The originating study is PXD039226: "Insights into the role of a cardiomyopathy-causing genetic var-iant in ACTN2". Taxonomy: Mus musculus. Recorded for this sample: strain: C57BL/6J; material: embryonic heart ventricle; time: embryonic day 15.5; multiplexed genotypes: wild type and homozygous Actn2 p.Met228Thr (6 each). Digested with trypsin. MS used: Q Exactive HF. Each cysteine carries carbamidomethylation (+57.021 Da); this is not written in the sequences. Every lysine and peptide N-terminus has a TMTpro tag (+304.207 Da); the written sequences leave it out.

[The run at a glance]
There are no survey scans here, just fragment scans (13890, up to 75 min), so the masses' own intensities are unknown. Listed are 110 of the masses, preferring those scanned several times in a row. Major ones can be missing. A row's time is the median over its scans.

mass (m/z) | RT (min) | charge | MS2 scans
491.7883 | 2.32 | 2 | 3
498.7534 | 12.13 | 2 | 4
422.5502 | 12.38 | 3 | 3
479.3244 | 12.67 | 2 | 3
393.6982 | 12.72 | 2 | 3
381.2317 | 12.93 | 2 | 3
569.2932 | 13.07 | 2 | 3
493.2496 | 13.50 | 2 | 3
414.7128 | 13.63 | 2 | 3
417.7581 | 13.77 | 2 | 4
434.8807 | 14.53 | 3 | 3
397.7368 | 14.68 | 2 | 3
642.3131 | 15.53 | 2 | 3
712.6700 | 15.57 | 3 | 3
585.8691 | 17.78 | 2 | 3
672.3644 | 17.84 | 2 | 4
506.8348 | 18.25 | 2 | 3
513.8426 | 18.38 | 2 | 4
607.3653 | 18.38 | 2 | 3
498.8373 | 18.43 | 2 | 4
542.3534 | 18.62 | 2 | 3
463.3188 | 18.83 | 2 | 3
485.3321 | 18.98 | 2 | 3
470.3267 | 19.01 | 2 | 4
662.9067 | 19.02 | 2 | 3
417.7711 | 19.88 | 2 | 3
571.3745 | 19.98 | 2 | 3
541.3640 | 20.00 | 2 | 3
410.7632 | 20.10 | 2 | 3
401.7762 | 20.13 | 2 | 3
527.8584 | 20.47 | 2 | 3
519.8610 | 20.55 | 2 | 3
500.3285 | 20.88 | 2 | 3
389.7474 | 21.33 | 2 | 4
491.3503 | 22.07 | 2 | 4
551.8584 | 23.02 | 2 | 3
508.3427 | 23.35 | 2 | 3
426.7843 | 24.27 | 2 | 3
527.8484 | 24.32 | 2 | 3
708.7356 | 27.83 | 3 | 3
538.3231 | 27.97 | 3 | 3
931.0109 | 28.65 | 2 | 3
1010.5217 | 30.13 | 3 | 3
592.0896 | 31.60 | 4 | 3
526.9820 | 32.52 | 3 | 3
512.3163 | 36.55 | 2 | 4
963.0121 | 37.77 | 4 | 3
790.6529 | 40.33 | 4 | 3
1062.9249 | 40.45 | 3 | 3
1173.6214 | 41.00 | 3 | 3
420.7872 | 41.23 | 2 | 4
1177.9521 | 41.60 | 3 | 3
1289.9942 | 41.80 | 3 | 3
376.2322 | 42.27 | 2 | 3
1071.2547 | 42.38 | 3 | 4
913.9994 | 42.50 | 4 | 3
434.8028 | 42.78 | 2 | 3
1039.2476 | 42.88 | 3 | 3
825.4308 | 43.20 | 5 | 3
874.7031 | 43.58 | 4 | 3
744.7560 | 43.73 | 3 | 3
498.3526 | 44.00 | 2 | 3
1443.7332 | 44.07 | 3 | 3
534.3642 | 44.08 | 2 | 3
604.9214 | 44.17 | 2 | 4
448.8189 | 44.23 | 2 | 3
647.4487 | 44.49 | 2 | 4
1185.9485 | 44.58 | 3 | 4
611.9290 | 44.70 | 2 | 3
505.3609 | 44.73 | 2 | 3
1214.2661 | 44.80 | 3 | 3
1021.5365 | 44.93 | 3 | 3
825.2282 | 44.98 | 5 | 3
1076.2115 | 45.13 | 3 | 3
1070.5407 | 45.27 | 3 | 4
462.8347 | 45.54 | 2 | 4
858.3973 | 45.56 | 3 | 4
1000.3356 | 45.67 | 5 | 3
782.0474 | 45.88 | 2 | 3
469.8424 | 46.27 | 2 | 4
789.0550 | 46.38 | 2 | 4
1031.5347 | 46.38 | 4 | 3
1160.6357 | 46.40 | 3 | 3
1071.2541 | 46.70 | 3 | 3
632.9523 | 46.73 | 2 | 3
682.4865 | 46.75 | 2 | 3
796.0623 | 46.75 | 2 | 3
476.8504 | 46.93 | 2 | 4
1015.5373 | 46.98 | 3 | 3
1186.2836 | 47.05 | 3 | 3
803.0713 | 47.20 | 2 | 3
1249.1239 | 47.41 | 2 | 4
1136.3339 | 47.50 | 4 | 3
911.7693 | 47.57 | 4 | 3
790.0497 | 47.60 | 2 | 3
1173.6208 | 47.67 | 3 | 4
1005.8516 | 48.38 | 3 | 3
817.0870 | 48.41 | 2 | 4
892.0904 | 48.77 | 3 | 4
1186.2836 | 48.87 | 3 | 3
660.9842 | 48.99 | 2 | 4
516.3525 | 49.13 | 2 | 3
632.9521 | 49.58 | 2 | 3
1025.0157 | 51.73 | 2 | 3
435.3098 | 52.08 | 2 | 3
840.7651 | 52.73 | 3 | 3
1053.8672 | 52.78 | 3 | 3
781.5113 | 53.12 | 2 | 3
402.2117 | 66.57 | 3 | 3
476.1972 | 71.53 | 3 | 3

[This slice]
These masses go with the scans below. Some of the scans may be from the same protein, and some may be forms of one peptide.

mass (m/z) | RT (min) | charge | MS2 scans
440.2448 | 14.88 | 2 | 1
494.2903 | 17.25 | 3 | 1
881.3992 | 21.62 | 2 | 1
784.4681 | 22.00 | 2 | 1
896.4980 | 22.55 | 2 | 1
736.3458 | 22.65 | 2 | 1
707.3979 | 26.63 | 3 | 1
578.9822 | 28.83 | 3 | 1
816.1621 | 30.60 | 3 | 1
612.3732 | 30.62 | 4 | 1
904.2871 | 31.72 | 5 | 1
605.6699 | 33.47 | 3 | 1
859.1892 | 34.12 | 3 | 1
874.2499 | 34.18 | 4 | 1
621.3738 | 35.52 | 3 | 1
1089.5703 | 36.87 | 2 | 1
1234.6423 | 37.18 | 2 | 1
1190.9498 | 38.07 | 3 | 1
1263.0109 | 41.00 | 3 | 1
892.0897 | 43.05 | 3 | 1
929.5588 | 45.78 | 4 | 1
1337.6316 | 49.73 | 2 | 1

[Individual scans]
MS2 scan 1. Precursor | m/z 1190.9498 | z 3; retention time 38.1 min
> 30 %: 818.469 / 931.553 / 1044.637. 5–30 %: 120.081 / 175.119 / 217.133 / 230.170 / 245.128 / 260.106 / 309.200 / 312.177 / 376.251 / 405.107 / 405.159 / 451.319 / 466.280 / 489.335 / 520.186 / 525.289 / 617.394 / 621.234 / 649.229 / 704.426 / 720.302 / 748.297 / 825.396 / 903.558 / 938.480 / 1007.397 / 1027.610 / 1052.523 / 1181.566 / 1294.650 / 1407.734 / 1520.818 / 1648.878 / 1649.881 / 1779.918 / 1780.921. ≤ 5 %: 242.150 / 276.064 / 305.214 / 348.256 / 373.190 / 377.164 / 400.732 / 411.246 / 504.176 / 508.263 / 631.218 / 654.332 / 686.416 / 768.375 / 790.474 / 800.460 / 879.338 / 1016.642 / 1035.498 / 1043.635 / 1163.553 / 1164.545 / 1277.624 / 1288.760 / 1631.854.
Suggested sequence: ALQSNILPFCDEVMQLLLENLGNENVHR
Probability correct: 99%
Marked peaks:
b7 1044.637
b6 931.553
b5 818.469
int. PFCDE 649.229
y11 1294.650
int. PFCD 520.186
y7 825.396
y10 1181.566
y12 1407.734
y9 1052.523
b2 489.335
b3 617.394
b1 376.251
y1 175.119
int. PFCDEV 748.297
int. PFC 405.159
int. CDE 405.107
a6 903.558
b4 704.426
y13 1520.818
y4 525.289
y8 938.480
int. PF-CO 217.133
y15+i 1780.921
y2 312.177
int. PF 245.128
int. MQ 260.106
y15 1779.918
y14+i 1649.881
b7-NH3 1027.610
y14 1648.878
imm. F 120.081
tag ion 305.214
b5-H2O 800.460
y10-NH3 1164.545
int. CDEV 504.176
int. CD 276.064
a5 790.474
int. MQL 373.190
b4-H2O 686.416
a7 1016.642
y6 768.375
y3 411.246
a1 348.256
y14-NH3 1631.854
y10-H2O 1163.553
y5 654.332
y9-NH3 1035.498
y11-NH3 1277.624
int. LQ 242.150
b9 1288.760
y4-NH3 508.263

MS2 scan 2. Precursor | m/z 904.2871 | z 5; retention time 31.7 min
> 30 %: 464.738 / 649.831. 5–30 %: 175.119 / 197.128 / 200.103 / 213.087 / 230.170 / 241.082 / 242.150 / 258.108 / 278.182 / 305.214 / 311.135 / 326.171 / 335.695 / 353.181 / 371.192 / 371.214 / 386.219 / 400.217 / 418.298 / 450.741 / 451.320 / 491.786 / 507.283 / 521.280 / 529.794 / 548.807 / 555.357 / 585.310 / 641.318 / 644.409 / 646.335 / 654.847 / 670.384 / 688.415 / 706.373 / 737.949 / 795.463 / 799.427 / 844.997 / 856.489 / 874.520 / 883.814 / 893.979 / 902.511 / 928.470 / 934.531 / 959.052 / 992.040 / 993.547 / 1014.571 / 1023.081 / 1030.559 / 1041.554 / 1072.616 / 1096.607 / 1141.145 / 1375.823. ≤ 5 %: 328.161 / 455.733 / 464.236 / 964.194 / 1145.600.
Suggested sequence: LHDEEIQELQAQIQEQHVQIDVDVSKPDLTAALR
Probability correct: 99%
Marked peaks:
b5²⁺ 464.738
b8²⁺ 649.831
b4²⁺ 400.217
b7²⁺ 585.310
b6²⁺ 521.280
y8 856.489
b5 928.470
y6 644.409
b3²⁺ 335.695
b6 1041.554
y11²⁺ 737.949
b1 418.298
b2 555.357
y16²⁺ 1023.081
int. EIQ 371.192
int. QE 258.108
int. IQ 242.150
b3 670.384
y17²⁺ 1072.616
y13²⁺ 844.997
y15²⁺ 959.052
b4 799.427
y18²⁺ 1141.145
y14²⁺ 902.511
y16-NH3²⁺ 1014.571
y7-H2O²⁺ 371.214
int. QA 200.103
int. EIQ-H2O 353.181
y1 175.119
b9²⁺ 706.373
int. PD 213.087
int. PDL 326.171
b2²⁺ 278.182
y10²⁺ 688.415
y24³⁺ 993.547
y10 1375.823
y12²⁺ 795.463
tag ion 305.214
b8-NH3²⁺ 641.318
b5-H2O²⁺ 455.733
int. QAQ 328.161

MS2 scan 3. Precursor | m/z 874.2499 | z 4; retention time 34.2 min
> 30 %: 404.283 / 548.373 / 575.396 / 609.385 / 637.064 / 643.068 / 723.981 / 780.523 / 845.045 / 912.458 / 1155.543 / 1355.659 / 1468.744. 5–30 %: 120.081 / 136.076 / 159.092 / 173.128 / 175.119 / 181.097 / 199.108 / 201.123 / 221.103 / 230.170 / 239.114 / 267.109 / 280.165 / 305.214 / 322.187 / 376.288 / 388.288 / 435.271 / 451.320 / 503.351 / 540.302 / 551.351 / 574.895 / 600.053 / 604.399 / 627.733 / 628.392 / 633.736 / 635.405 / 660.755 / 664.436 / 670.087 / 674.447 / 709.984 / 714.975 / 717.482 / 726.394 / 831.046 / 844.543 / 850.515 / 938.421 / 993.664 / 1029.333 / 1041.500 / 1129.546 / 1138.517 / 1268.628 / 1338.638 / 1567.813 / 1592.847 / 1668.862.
Suggested sequence: VVTLKPTVLEHTVISLNEGEQYLFR
Probability correct: 99%
Marked peaks:
b5²⁺ 575.396
b10²⁺ 845.045
y11 1355.659
y12 1468.744
y9 1155.543
b9²⁺ 780.523
b8²⁺ 723.981
y7 912.458
b12³⁺ 643.068
b1 404.283
b11³⁺ 609.385
y13 1567.813
y10 1268.628
y1 175.119
tag ion 305.214
imm. F 120.081
y14 1668.862
b7²⁺ 674.447
y8 1041.500
y5 726.394
int. HT-H2O 221.103
int. HT 239.114
b2 503.351
b3 604.399
imm. Y 136.076
int. EH 267.109
y2 322.187
a1 376.288
b4 717.482
y9-NH3 1138.517
int. VT-CO 173.128
b8-H2O²⁺ 714.975
int. VT 201.123
int. PT 199.108
int. PT-H2O 181.097
y3 435.271
y11-NH3 1338.638
int. PTVLE 540.302

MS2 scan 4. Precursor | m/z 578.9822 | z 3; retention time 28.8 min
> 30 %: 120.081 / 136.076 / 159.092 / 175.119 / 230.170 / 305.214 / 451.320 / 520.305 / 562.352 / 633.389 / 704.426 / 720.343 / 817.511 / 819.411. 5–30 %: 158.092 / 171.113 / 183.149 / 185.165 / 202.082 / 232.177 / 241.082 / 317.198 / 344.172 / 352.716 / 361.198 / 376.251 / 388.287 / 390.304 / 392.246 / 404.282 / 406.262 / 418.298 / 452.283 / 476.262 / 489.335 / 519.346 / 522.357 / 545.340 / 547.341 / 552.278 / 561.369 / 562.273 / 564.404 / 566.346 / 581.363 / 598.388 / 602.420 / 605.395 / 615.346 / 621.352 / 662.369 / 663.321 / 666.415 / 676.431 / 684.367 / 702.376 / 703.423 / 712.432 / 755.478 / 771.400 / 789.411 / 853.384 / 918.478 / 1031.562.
Suggested sequence: FYSSFSGGFK
Probability correct: 99%
Marked peaks:
imm. F 120.081
y1 451.320
imm. Y 136.076
tag ion 305.214
b1 452.283
b4-H2O 771.400
b4 789.411
y2 598.388
b3 702.376
b2 615.346
y2-NH3 581.363
y4 712.432
b3-H2O 684.367
int. SGG 202.082

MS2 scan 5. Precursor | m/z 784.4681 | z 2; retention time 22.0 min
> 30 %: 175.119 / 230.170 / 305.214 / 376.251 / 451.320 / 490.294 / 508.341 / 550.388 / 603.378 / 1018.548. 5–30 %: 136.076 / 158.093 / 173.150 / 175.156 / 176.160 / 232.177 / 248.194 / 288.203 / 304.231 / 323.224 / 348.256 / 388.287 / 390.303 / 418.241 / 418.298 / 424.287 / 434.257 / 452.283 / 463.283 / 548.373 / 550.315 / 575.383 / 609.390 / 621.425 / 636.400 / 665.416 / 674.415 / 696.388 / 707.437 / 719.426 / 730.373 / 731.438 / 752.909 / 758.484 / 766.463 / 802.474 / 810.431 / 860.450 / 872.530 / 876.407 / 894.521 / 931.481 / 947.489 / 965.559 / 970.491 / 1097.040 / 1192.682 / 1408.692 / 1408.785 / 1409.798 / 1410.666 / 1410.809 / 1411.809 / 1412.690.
Suggested sequence: ANIAGATDVK
Probability correct: 99%
Marked peaks:
y1 451.320
tag ion 305.214
b2 490.294
b1 376.251
y2 550.388
b8 1018.548
b3 603.378
b4 674.415
y6 894.521
y7 965.559
a1 348.256
a3 575.383
y4 766.463
b5 731.438
b6 802.474
y3 665.416
y9 1192.682
Further peaks fit a co-eluting peptide: LYDNHLGK, 2+, precursor 784.46. Ions: y2 508.341, y3 621.425, b3 696.388, y4 758.484, b4 810.431, y5 872.530, b5 947.489

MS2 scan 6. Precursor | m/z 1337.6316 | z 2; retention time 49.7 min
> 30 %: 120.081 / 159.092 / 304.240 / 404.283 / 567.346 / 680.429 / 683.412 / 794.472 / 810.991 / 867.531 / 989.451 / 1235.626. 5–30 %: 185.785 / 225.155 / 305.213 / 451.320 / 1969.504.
Suggested sequence: VYINYYDMNAANVGWNGSTFA
Probability correct: 90%
Marked peaks:
b1 404.283
b3 680.429
b4 794.472
imm. W 159.092
imm. F 120.081
b7 1235.626
b2 567.346
tag ion 305.213

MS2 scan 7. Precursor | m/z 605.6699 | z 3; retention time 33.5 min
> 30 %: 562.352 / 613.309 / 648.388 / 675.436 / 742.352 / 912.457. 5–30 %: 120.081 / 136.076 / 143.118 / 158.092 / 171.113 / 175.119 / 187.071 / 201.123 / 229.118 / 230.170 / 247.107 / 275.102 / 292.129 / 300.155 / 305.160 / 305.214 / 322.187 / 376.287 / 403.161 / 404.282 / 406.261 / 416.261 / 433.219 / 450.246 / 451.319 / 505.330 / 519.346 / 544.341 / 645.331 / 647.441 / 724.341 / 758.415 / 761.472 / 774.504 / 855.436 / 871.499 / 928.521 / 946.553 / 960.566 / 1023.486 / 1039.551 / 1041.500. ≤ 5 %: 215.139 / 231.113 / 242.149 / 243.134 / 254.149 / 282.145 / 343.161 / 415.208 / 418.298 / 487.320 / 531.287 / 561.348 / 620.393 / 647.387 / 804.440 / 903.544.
Suggested sequence: VTGLVEGLEYQFR
Probability correct: 99%
Marked peaks:
b4 675.436
b3 562.352
y7 912.457
y4 613.309
y5 742.352
y1 175.119
a4 647.441
y8 1041.500
b1 404.282
b2 505.330
b5 774.504
int. GL-CO 143.118
imm. Y 136.076
tag ion 305.214
y1-NH3 158.092
y2 322.187
y3 450.246
a1 376.287
imm. F 120.081
y2-NH3 305.160
y6 855.436
int. VE 229.118
b7 960.566
y8-H2O 1023.486
b3-H2O 544.341
int. YQ 292.129
int. GL 171.113
int. VE-CO 201.123
y5-H2O 724.341
y3-NH3 433.219
int. EGL 300.155
int. EG 187.071
b2-H2O 487.320
int. EGL-H2O 282.145
b6 903.544
int. LE 243.134
int. LE-CO 215.139

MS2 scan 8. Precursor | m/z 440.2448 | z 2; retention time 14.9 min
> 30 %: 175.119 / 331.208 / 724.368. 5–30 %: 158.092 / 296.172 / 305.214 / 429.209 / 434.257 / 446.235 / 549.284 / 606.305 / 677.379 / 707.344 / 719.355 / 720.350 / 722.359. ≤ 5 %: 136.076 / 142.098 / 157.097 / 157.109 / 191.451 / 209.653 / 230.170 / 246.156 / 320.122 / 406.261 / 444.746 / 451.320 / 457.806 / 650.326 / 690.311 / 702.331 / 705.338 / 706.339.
Suggested sequence: unidentified

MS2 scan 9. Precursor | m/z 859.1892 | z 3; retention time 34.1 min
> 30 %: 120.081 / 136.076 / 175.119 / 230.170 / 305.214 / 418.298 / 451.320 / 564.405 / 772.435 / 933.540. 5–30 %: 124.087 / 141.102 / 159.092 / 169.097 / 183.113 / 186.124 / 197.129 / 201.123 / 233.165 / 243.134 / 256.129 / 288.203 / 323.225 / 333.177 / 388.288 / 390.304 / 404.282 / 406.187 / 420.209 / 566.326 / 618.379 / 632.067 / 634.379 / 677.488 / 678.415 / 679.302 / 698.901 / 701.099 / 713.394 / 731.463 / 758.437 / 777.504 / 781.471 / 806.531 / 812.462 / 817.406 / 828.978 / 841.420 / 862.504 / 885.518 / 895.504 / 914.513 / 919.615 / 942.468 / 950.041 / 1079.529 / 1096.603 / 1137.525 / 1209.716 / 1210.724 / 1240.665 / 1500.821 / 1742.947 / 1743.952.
Suggested sequence: LSSNKEEFILEILK
Probability correct: 99%
Marked peaks:
y1 451.320
tag ion 305.214
imm. F 120.081
y2 564.405
b8²⁺ 772.435
b1 418.298
b7²⁺ 698.901
b11²⁺ 950.041
b9²⁺ 828.978
y5 919.615
y3 677.488
y4 806.531
b10²⁺ 885.518
b6²⁺ 634.379
a1 390.304

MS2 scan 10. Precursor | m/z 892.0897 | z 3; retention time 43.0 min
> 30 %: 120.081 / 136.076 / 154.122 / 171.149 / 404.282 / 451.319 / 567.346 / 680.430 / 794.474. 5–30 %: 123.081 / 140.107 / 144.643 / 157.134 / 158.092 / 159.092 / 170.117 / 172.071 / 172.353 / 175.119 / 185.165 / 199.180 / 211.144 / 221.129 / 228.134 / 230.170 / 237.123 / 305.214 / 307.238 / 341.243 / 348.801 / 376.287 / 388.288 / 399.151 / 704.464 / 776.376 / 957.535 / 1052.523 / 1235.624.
The same neutral mass as scan 6, at another charge, but 7 min earlier. The peaks in common include scan 6's b1, b2, b3, b4 and b7.
Suggested sequence: VYINYYDMNAANVGWNGSTFA
Probability correct: 90%
Marked peaks:
imm. F 120.081
imm. Y 136.076
b4 794.474
b1 404.282
b3 680.430
b2 567.346
imm. W 159.092
b5 957.535
b7 1235.624
y2 237.123
tag ion 305.214
int. IN 228.134
a1 376.287
int. NG 172.071

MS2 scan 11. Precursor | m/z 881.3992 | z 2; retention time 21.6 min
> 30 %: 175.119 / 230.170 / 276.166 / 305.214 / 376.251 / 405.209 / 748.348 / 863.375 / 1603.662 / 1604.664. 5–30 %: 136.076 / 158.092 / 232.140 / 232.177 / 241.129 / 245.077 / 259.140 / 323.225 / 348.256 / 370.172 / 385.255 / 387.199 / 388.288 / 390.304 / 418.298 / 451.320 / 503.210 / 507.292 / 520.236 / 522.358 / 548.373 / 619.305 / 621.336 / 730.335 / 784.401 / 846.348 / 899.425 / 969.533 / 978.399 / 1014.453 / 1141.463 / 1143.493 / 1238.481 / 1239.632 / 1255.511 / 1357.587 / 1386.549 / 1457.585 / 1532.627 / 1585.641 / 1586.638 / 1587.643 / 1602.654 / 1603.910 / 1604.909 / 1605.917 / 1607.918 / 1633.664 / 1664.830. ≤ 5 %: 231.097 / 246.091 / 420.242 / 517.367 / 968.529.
Suggested sequence: AMNYDDEVDETR
Probability correct: 99%
Marked peaks:
y3 405.209
y2 276.166
y6 748.348
y7 863.375
y1 175.119
b1 376.251
tag ion 305.214
y5 619.305
a1 348.256
b3 621.336
b2 507.292
b6 1014.453
y1-NH3 158.092
b5 899.425
b7 1143.493
y2-NH3 259.140
int. DE 245.077
y11 1386.549
y4 520.236
y4-NH3 503.210
y6-H2O 730.335
y3-H2O 387.199
imm. Y 136.076
y10 1255.511
b4 784.401
b9 1357.587
y9 1141.463
y8 978.399
y10-NH3 1238.481
y7-NH3 846.348
int. MN 246.091
int. ET 231.097

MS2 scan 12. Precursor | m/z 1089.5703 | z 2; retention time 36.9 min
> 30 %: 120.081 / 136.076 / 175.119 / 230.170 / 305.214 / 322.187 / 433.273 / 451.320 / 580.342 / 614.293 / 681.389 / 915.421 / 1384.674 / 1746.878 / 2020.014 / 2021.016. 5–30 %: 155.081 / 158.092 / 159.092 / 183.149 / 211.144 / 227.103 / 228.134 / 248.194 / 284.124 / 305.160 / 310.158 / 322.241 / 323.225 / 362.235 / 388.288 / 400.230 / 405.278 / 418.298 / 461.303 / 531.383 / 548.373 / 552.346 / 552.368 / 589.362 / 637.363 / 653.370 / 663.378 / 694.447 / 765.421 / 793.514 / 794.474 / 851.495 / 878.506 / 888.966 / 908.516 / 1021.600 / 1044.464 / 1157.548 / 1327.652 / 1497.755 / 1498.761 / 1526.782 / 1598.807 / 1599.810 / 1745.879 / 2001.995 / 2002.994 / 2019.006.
Suggested sequence: QFTIGGLLEATEYEFR
Probability correct: 99%
Marked peaks:
b1 433.273
y2 322.187
y1 175.119
tag ion 305.214
y12 1384.674
imm. F 120.081
b3 681.389
y7 915.421
y4 614.293
b2 580.342
y15+i 1746.878
imm. Y 136.076
a1 405.278
b6 908.516
y15 1745.879
b7 1021.600
b4 794.474
y14+i 1599.810
y2-NH3 305.160
y13+i 1498.761
y1-NH3 158.092
y13 1497.755
y14 1598.807
a2 552.346
b3-H2O 663.378
y11 1327.652
y9 1157.548
b5 851.495
y8 1044.464
int. IGG 228.134

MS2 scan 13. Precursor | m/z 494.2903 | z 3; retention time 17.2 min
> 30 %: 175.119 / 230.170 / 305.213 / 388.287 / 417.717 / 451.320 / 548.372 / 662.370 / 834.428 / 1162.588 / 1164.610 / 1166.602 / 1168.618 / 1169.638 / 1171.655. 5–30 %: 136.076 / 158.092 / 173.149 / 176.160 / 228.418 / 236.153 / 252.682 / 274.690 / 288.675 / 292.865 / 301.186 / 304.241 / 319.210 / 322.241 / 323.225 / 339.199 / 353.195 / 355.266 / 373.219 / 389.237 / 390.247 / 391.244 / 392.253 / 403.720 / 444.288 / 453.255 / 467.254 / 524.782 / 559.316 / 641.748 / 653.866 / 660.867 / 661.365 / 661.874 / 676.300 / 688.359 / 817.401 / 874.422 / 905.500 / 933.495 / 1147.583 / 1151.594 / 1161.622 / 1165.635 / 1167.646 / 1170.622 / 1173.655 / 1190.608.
Suggested sequence: RDEEVPK
Probability correct: 99%
Marked peaks:
y2 548.372
y1 451.320
b4²⁺ 417.717
b4 834.428
tag ion 305.213
b4-NH3 817.401
b5 933.495
b2²⁺ 288.675
b3-NH3 688.359
a5 905.500
b3²⁺ 353.195
b2-NH3 559.316
y2²⁺ 274.690
b5²⁺ 467.254

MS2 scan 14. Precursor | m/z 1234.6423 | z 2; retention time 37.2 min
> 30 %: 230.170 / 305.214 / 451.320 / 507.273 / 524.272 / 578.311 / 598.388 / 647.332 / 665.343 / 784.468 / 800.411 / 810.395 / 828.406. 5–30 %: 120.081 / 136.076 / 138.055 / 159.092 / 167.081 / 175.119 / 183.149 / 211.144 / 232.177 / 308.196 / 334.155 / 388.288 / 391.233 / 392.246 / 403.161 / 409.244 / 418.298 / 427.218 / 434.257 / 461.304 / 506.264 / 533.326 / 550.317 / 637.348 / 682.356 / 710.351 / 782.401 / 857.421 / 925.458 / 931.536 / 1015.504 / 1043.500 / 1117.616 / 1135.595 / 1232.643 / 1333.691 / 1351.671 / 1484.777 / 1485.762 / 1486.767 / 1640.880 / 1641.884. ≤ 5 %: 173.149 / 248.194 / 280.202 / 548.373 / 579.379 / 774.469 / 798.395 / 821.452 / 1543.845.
Suggested sequence: SDASYPPITDWFWFK
Probability correct: 99%
Marked peaks:
b4 665.343
b5 828.406
y1 451.320
b2 507.273
a5 800.411
y2 598.388
int. PPITD 524.272
y3 784.468
b5-H2O 810.395
b3 578.311
tag ion 305.214
b4-H2O 647.332
y10+i 1641.884
y4 931.536
imm. W 159.092
a4 637.348
y5 1117.616
int. PPI 308.196
y10 1640.880
b1 392.246
imm. F 120.081
int. PPIT 409.244
int. PPITDW 710.351
int. PITD 427.218
imm. Y 136.076
int. PI-CO 183.149
b10 1351.671
y7 1333.691
int. PI 211.144
b6 925.458
a3 550.317
int. TDW 403.161
y6 1232.643
int. WF 334.155
b8 1135.595

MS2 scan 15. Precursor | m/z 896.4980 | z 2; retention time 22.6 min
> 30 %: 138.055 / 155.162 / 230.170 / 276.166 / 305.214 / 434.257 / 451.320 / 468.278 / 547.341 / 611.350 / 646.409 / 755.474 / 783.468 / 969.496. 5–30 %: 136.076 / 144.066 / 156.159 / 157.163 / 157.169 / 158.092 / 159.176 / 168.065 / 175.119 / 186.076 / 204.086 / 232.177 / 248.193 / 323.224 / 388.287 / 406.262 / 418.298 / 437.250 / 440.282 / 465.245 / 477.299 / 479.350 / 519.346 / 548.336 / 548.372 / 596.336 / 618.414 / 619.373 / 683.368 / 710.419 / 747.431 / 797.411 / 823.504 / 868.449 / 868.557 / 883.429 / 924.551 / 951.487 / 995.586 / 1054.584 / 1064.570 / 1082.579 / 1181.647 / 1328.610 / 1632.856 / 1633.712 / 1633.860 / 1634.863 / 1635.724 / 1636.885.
Suggested sequence: YQSNATLVCK
Probability correct: 99%
Marked peaks:
y1 451.320
tag ion 305.214
y2 611.350
b1 468.278
b6 969.496
y3 710.419
b8 1181.647
b7 1082.579
b5 868.449
b4 797.411
b2 596.336
y5 924.551
a1 440.282
y4 823.504
b6-H2O 951.487
b3 683.368
imm. Y 136.076
y6 995.586
b7-H2O 1064.570
a7 1054.584

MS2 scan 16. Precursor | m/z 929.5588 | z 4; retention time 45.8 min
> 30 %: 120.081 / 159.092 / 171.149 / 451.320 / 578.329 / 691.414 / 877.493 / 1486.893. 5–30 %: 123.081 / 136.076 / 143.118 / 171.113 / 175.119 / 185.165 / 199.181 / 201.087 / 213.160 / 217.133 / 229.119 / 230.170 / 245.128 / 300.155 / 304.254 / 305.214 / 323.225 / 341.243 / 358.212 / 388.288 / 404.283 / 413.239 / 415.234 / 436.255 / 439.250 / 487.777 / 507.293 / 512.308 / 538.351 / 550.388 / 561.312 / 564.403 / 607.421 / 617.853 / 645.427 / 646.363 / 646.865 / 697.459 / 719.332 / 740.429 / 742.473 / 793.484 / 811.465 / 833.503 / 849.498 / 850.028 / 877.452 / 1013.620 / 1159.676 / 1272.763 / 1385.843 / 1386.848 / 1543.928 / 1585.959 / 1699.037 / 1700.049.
Suggested sequence: MAALWPFLGIVAEVLVLVTIIFIYEKR with an M+2 precursor
Probability correct: 99%
Marked peaks:
b4 691.414
b5 877.493
imm. F 120.081
imm. W 159.092
b3 578.329
y9 1486.893
int. PFLG 415.234
int. PF-CO 217.133
imm. Y 136.076
y6 1159.676
int. PF 245.128
y7 1272.763
int. IV 213.160
int. PFL 358.212
y11+i 1700.049
int. VAE 300.155
y10 1585.959
y10²⁺ 793.484
y11 1699.037
int. IV-CO 185.165
y1 175.119
int. AE 201.087
y11²⁺ 850.028
tag ion 305.214
a5 849.498
b1 436.255
y8+i 1386.848
y8 1385.843
int. EV 229.119
int. IVAE 413.239
int. LG 171.113
b2 507.293
y2 607.421
int. LG-CO 143.118

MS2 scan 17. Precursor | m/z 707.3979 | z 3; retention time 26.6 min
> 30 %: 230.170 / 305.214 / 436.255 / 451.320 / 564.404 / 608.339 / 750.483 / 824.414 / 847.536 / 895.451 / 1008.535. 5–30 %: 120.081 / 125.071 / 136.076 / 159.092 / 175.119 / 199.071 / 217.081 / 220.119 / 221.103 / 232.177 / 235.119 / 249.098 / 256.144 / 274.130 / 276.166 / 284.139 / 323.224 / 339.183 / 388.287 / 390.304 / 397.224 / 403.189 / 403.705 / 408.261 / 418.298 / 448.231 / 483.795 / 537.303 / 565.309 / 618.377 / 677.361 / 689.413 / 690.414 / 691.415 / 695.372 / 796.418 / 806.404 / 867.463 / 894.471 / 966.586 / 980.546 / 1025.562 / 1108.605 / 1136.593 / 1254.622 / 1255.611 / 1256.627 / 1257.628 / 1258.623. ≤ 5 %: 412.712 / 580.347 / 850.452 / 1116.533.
Suggested sequence: MTASEALQHPWLK
Probability correct: 99%
Marked peaks:
y1 451.320
b6 895.451
y4 847.536
b5 824.414
y2 564.404
b7 1008.535
tag ion 305.214
b3 608.339
y3 750.483
b1 436.255
b8 1136.593
int. PW 284.139
b4 695.372
int. PW-CO 256.144
b2 537.303
int. HP 235.119
b9-NH3+2i 1258.623
b9-NH3+i 1257.628
b4-H2O 677.361
imm. W 159.092
int. SE-H2O 199.071
b9-NH3 1256.627
a5 796.418
b5-H2O 806.404
int. SE 217.081
a7 980.546
a8 1108.605
int. PWL 397.224
a1 408.261
a3 580.347

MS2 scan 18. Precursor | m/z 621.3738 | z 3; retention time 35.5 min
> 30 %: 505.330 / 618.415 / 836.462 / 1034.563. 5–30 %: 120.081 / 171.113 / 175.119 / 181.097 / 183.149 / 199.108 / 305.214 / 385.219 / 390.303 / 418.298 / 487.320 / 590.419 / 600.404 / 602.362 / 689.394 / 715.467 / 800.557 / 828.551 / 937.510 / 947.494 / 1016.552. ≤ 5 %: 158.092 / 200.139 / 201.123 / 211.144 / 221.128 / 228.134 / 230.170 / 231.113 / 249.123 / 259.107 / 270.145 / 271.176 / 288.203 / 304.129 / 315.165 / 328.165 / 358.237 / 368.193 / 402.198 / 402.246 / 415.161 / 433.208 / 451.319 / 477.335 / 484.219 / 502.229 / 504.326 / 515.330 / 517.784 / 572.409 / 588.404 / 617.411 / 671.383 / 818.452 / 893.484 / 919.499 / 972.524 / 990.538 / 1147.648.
Suggested sequence: ISLPLPTFSSLNLR
Probability correct: 99%
Marked peaks:
b3 618.415
b2 505.330
y9 1034.563
y7 836.462
y8 937.510
b1 418.298
y6 689.394
b3-H2O 600.404
b2-H2O 487.320
a3 590.419
int. PT-CO 171.113
b5 828.551
y9-H2O 1016.552
y5 602.362
y1 175.119
imm. F 120.081
int. PT-H2O 181.097
int. PT 199.108
a1 390.303
int. LP-CO 183.149
b4 715.467
tag ion 305.214
a5 800.557
y3-NH3 385.219
y4 515.330
int. LN 228.134
y3 402.246
int. TF-CO 221.128
y8-H2O 919.499
int. LN-CO 200.139
y2 288.203
a2 477.335
y1-NH3 158.092
int. LP 211.144
y10 1147.648
y2-NH3 271.176
int. TF-H2O 231.113
y7-H2O 818.452
int. SLN 315.165
y6-H2O 671.383
int. PTFS 433.208
int. SSLN 402.198
int. TF 249.123
y9²⁺ 517.784
int. SL 201.123

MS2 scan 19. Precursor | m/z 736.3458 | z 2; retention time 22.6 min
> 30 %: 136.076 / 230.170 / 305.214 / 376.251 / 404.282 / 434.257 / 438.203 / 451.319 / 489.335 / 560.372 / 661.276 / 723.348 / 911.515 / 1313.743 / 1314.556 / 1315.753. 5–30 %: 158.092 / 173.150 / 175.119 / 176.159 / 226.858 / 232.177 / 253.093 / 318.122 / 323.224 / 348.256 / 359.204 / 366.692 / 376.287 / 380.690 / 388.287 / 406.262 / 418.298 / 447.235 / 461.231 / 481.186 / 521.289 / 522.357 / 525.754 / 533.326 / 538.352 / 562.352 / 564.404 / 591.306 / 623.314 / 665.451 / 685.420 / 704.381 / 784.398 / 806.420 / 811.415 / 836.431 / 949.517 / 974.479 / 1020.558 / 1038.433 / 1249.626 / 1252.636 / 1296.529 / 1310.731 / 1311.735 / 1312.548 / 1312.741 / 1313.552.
Suggested sequence: EVYDYYCR
Probability correct: 99%
Marked peaks:
y4 661.276
tag ion 305.214
imm. Y 136.076
b1 434.257
y1 175.119
y2-NH3 318.122
b4 811.415
y7 1038.433
b2 533.326
y1-NH3 158.092
y3-NH3 481.186
a1 406.262
b5 974.479

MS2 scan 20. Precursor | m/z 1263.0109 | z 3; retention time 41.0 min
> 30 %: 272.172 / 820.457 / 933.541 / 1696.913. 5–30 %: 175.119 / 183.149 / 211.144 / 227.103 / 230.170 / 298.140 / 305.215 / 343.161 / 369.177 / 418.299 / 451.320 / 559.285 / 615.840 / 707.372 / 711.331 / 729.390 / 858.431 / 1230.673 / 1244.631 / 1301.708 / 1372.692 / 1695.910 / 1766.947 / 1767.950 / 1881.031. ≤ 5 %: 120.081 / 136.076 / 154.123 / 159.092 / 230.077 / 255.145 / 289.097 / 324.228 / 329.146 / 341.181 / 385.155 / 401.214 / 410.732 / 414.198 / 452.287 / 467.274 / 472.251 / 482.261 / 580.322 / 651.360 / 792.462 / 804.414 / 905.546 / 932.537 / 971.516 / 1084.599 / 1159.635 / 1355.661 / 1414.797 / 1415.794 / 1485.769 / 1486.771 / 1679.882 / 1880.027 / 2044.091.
Suggested sequence: ICELLPEAAINDVYLAPLLQCLIEGLSAEPR with an M+2 precursor
Probability correct: 95%
Marked peaks:
b5 933.541
y15+i 1696.913
y2 272.172
b4 820.457
y15 1695.910
int. PEA 298.140
int. PEAA 369.177
int. PE 227.103
b3 707.372
y7 729.390
y16+i 1767.950
y5 559.285
y11 1244.631
b1 418.299
int. LP 211.144
y1 175.119
b9 1301.708
y8 858.431
y16 1766.947
b8 1230.673
int. IND 343.161
y12 1372.692
tag ion 305.215
y17+i 1881.031
int. LP-CO 183.149
a5 905.546
y9 971.516
b7 1159.635
int. PEAAI 482.261
imm. Y 136.076
int. PLLQ 452.287
a4 792.462
y2-NH3 255.145
y4 472.251
y13+i 1486.771
b10+i 1415.794
b10 1414.797
y13 1485.769
int. NDV 329.146
y10 1084.599
int. LLP 324.228
y17 1880.027
int. ND 230.077
y12-NH3 1355.661
int. QC 289.097
y3 401.214
int. AIND 414.198

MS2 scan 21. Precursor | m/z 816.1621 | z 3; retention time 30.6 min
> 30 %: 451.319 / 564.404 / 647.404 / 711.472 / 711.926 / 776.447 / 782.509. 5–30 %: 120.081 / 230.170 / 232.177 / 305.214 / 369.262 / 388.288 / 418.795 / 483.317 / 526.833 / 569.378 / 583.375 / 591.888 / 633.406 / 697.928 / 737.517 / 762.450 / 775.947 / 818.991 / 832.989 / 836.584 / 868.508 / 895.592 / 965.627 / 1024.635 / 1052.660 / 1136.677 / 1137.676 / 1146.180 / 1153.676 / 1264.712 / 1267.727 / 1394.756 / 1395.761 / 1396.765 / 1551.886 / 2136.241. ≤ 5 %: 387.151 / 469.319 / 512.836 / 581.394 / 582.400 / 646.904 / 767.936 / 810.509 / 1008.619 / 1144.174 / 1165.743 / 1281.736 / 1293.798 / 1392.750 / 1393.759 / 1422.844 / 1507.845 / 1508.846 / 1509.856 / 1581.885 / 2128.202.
Suggested sequence: KVESLQEEIAFLK
Probability correct: 99%
Marked peaks:
b8²⁺ 776.447
y1 451.319
b7²⁺ 711.926
y3 711.472
y2 564.404
y4 782.509
b6²⁺ 647.404
b4²⁺ 526.833
b9²⁺ 832.989
b10²⁺ 868.508
b5²⁺ 583.375
tag ion 305.214
b3²⁺ 483.317
imm. F 120.081
y5 895.592
b1 737.517
b1²⁺ 369.262
y6 1024.635
b8 1551.886
b3 965.627
b2²⁺ 418.795
b4 1052.660
y8-NH3 1264.712
b2 836.584
y7 1153.676
b8-NH3²⁺ 767.936
int. QEE 387.151
b7 1422.844
b6 1293.798
b5 1165.743
y8 1281.736

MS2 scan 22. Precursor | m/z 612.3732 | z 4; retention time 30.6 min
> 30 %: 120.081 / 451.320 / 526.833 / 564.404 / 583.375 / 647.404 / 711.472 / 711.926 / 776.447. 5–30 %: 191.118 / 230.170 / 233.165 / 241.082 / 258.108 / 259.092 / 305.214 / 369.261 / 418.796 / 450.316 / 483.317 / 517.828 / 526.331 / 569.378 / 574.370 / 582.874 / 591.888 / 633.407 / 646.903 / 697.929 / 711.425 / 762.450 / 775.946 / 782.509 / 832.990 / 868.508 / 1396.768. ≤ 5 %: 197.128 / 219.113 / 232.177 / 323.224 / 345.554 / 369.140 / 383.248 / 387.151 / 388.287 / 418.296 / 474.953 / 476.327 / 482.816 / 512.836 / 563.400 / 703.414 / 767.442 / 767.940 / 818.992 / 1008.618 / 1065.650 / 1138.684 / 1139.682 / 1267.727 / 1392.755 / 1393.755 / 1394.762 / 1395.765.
Same neutral mass as scan 21, at another charge and at about the same time. The peaks in common include that scan's b7²⁺, b8²⁺, b9²⁺, b10²⁺, y1, y2, y3 and y4.
Suggested sequence: KVESLQEEIAFLK
Probability correct: 99%
Marked peaks:
b8²⁺ 776.447
y1 451.320
b7²⁺ 711.926
b6²⁺ 647.404
b5²⁺ 583.375
imm. F 120.081
y2 564.404
b4²⁺ 526.833
y3 711.472
b3²⁺ 483.317
b4-H2O²⁺ 517.828
y4 782.509
int. EE-H2O 241.082
b9²⁺ 832.990
b2²⁺ 418.796
int. AF-CO 191.118
tag ion 305.214
b1²⁺ 369.261
int. EE 259.092
b5-H2O²⁺ 574.370
int. QE 258.108
b10²⁺ 868.508
b8-NH3²⁺ 767.940
int. AF 219.113
b8-H2O²⁺ 767.442
b7-NH3²⁺ 703.414
int. QEE 387.151
int. QEE-H2O 369.140
y4-NH3²⁺ 383.248

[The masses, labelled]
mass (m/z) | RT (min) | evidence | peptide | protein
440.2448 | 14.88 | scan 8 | unknown | -
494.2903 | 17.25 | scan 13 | RDEEVPK | Ttn
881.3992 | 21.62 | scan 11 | AMNYDDEVDETR | Ttn
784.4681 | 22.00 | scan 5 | ANIAGATDVK | Ttn
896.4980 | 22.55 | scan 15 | YQSNATLVCK | Ttn
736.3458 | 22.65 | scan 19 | EVYDYYCR | Ttn
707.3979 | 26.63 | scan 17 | MTASEALQHPWLK | Ttn
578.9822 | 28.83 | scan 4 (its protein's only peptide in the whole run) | FYSSFSGGFK | Vwa5a (rests on one peptide)
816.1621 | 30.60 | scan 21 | KVESLQEEIAFLK | Vim
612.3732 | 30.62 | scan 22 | KVESLQEEIAFLK | Vim
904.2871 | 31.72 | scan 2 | LHDEEIQELQAQIQEQHVQIDVDVSKPDLTAALR | Vim
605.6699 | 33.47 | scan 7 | VTGLVEGLEYQFR | Ttn
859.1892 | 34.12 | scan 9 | LSSNKEEFILEILK | Ttn
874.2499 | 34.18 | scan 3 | VVTLKPTVLEHTVISLNEGEQYLFR | Ttn
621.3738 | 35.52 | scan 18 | ISLPLPTFSSLNLR | Vim
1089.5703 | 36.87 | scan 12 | QFTIGGLLEATEYEFR | Ttn
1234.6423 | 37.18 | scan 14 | SDASYPPITDWFWFK | Bsg
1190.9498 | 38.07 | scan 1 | ALQSNILPFCDEVMQLLLENLGNENVHR | Kpnb1
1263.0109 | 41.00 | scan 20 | ICELLPEAAINDVYLAPLLQCLIEGLSAEPR with an M+2 precursor | Kpnb1
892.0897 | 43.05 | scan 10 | VYINYYDMNAANVGWNGSTFA | Mif
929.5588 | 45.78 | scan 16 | MAALWPFLGIVAEVLVLVTIIFIYEKR with an M+2 precursor | Bsg
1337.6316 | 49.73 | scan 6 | VYINYYDMNAANVGWNGSTFA | Mif

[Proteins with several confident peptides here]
- Scans 1 and 20: 2 peptides of Importin subunit beta-1 (Kpnb1, P70168). These scans cover residues 435-465 and 680-707 of its 876 residues.
- Scans 2, 18, 21 and 22: 3 peptides of Vimentin (Vim, P20152). These scans cover residues 223-235, 237-270 and 411-424 of its 466 residues.
- Scans 3, 5, 7, 9, 11, 12, 13, 15, 17 and 19: 10 peptides of Titin (Ttn, A2ASS6). These scans cover residues 30691-30703, 31473-31497, 32278-32293, 32730-32739, 33010-33021, 33283-33295, 33452-33459, 34265-34271, 34689-34702 and 34849-34858 of its 35213 residues.
- Scans 14 and 16: 2 peptides of Basigin (Bsg, P18572). These scans cover residues 244-258 and 326-352 of its 389 residues.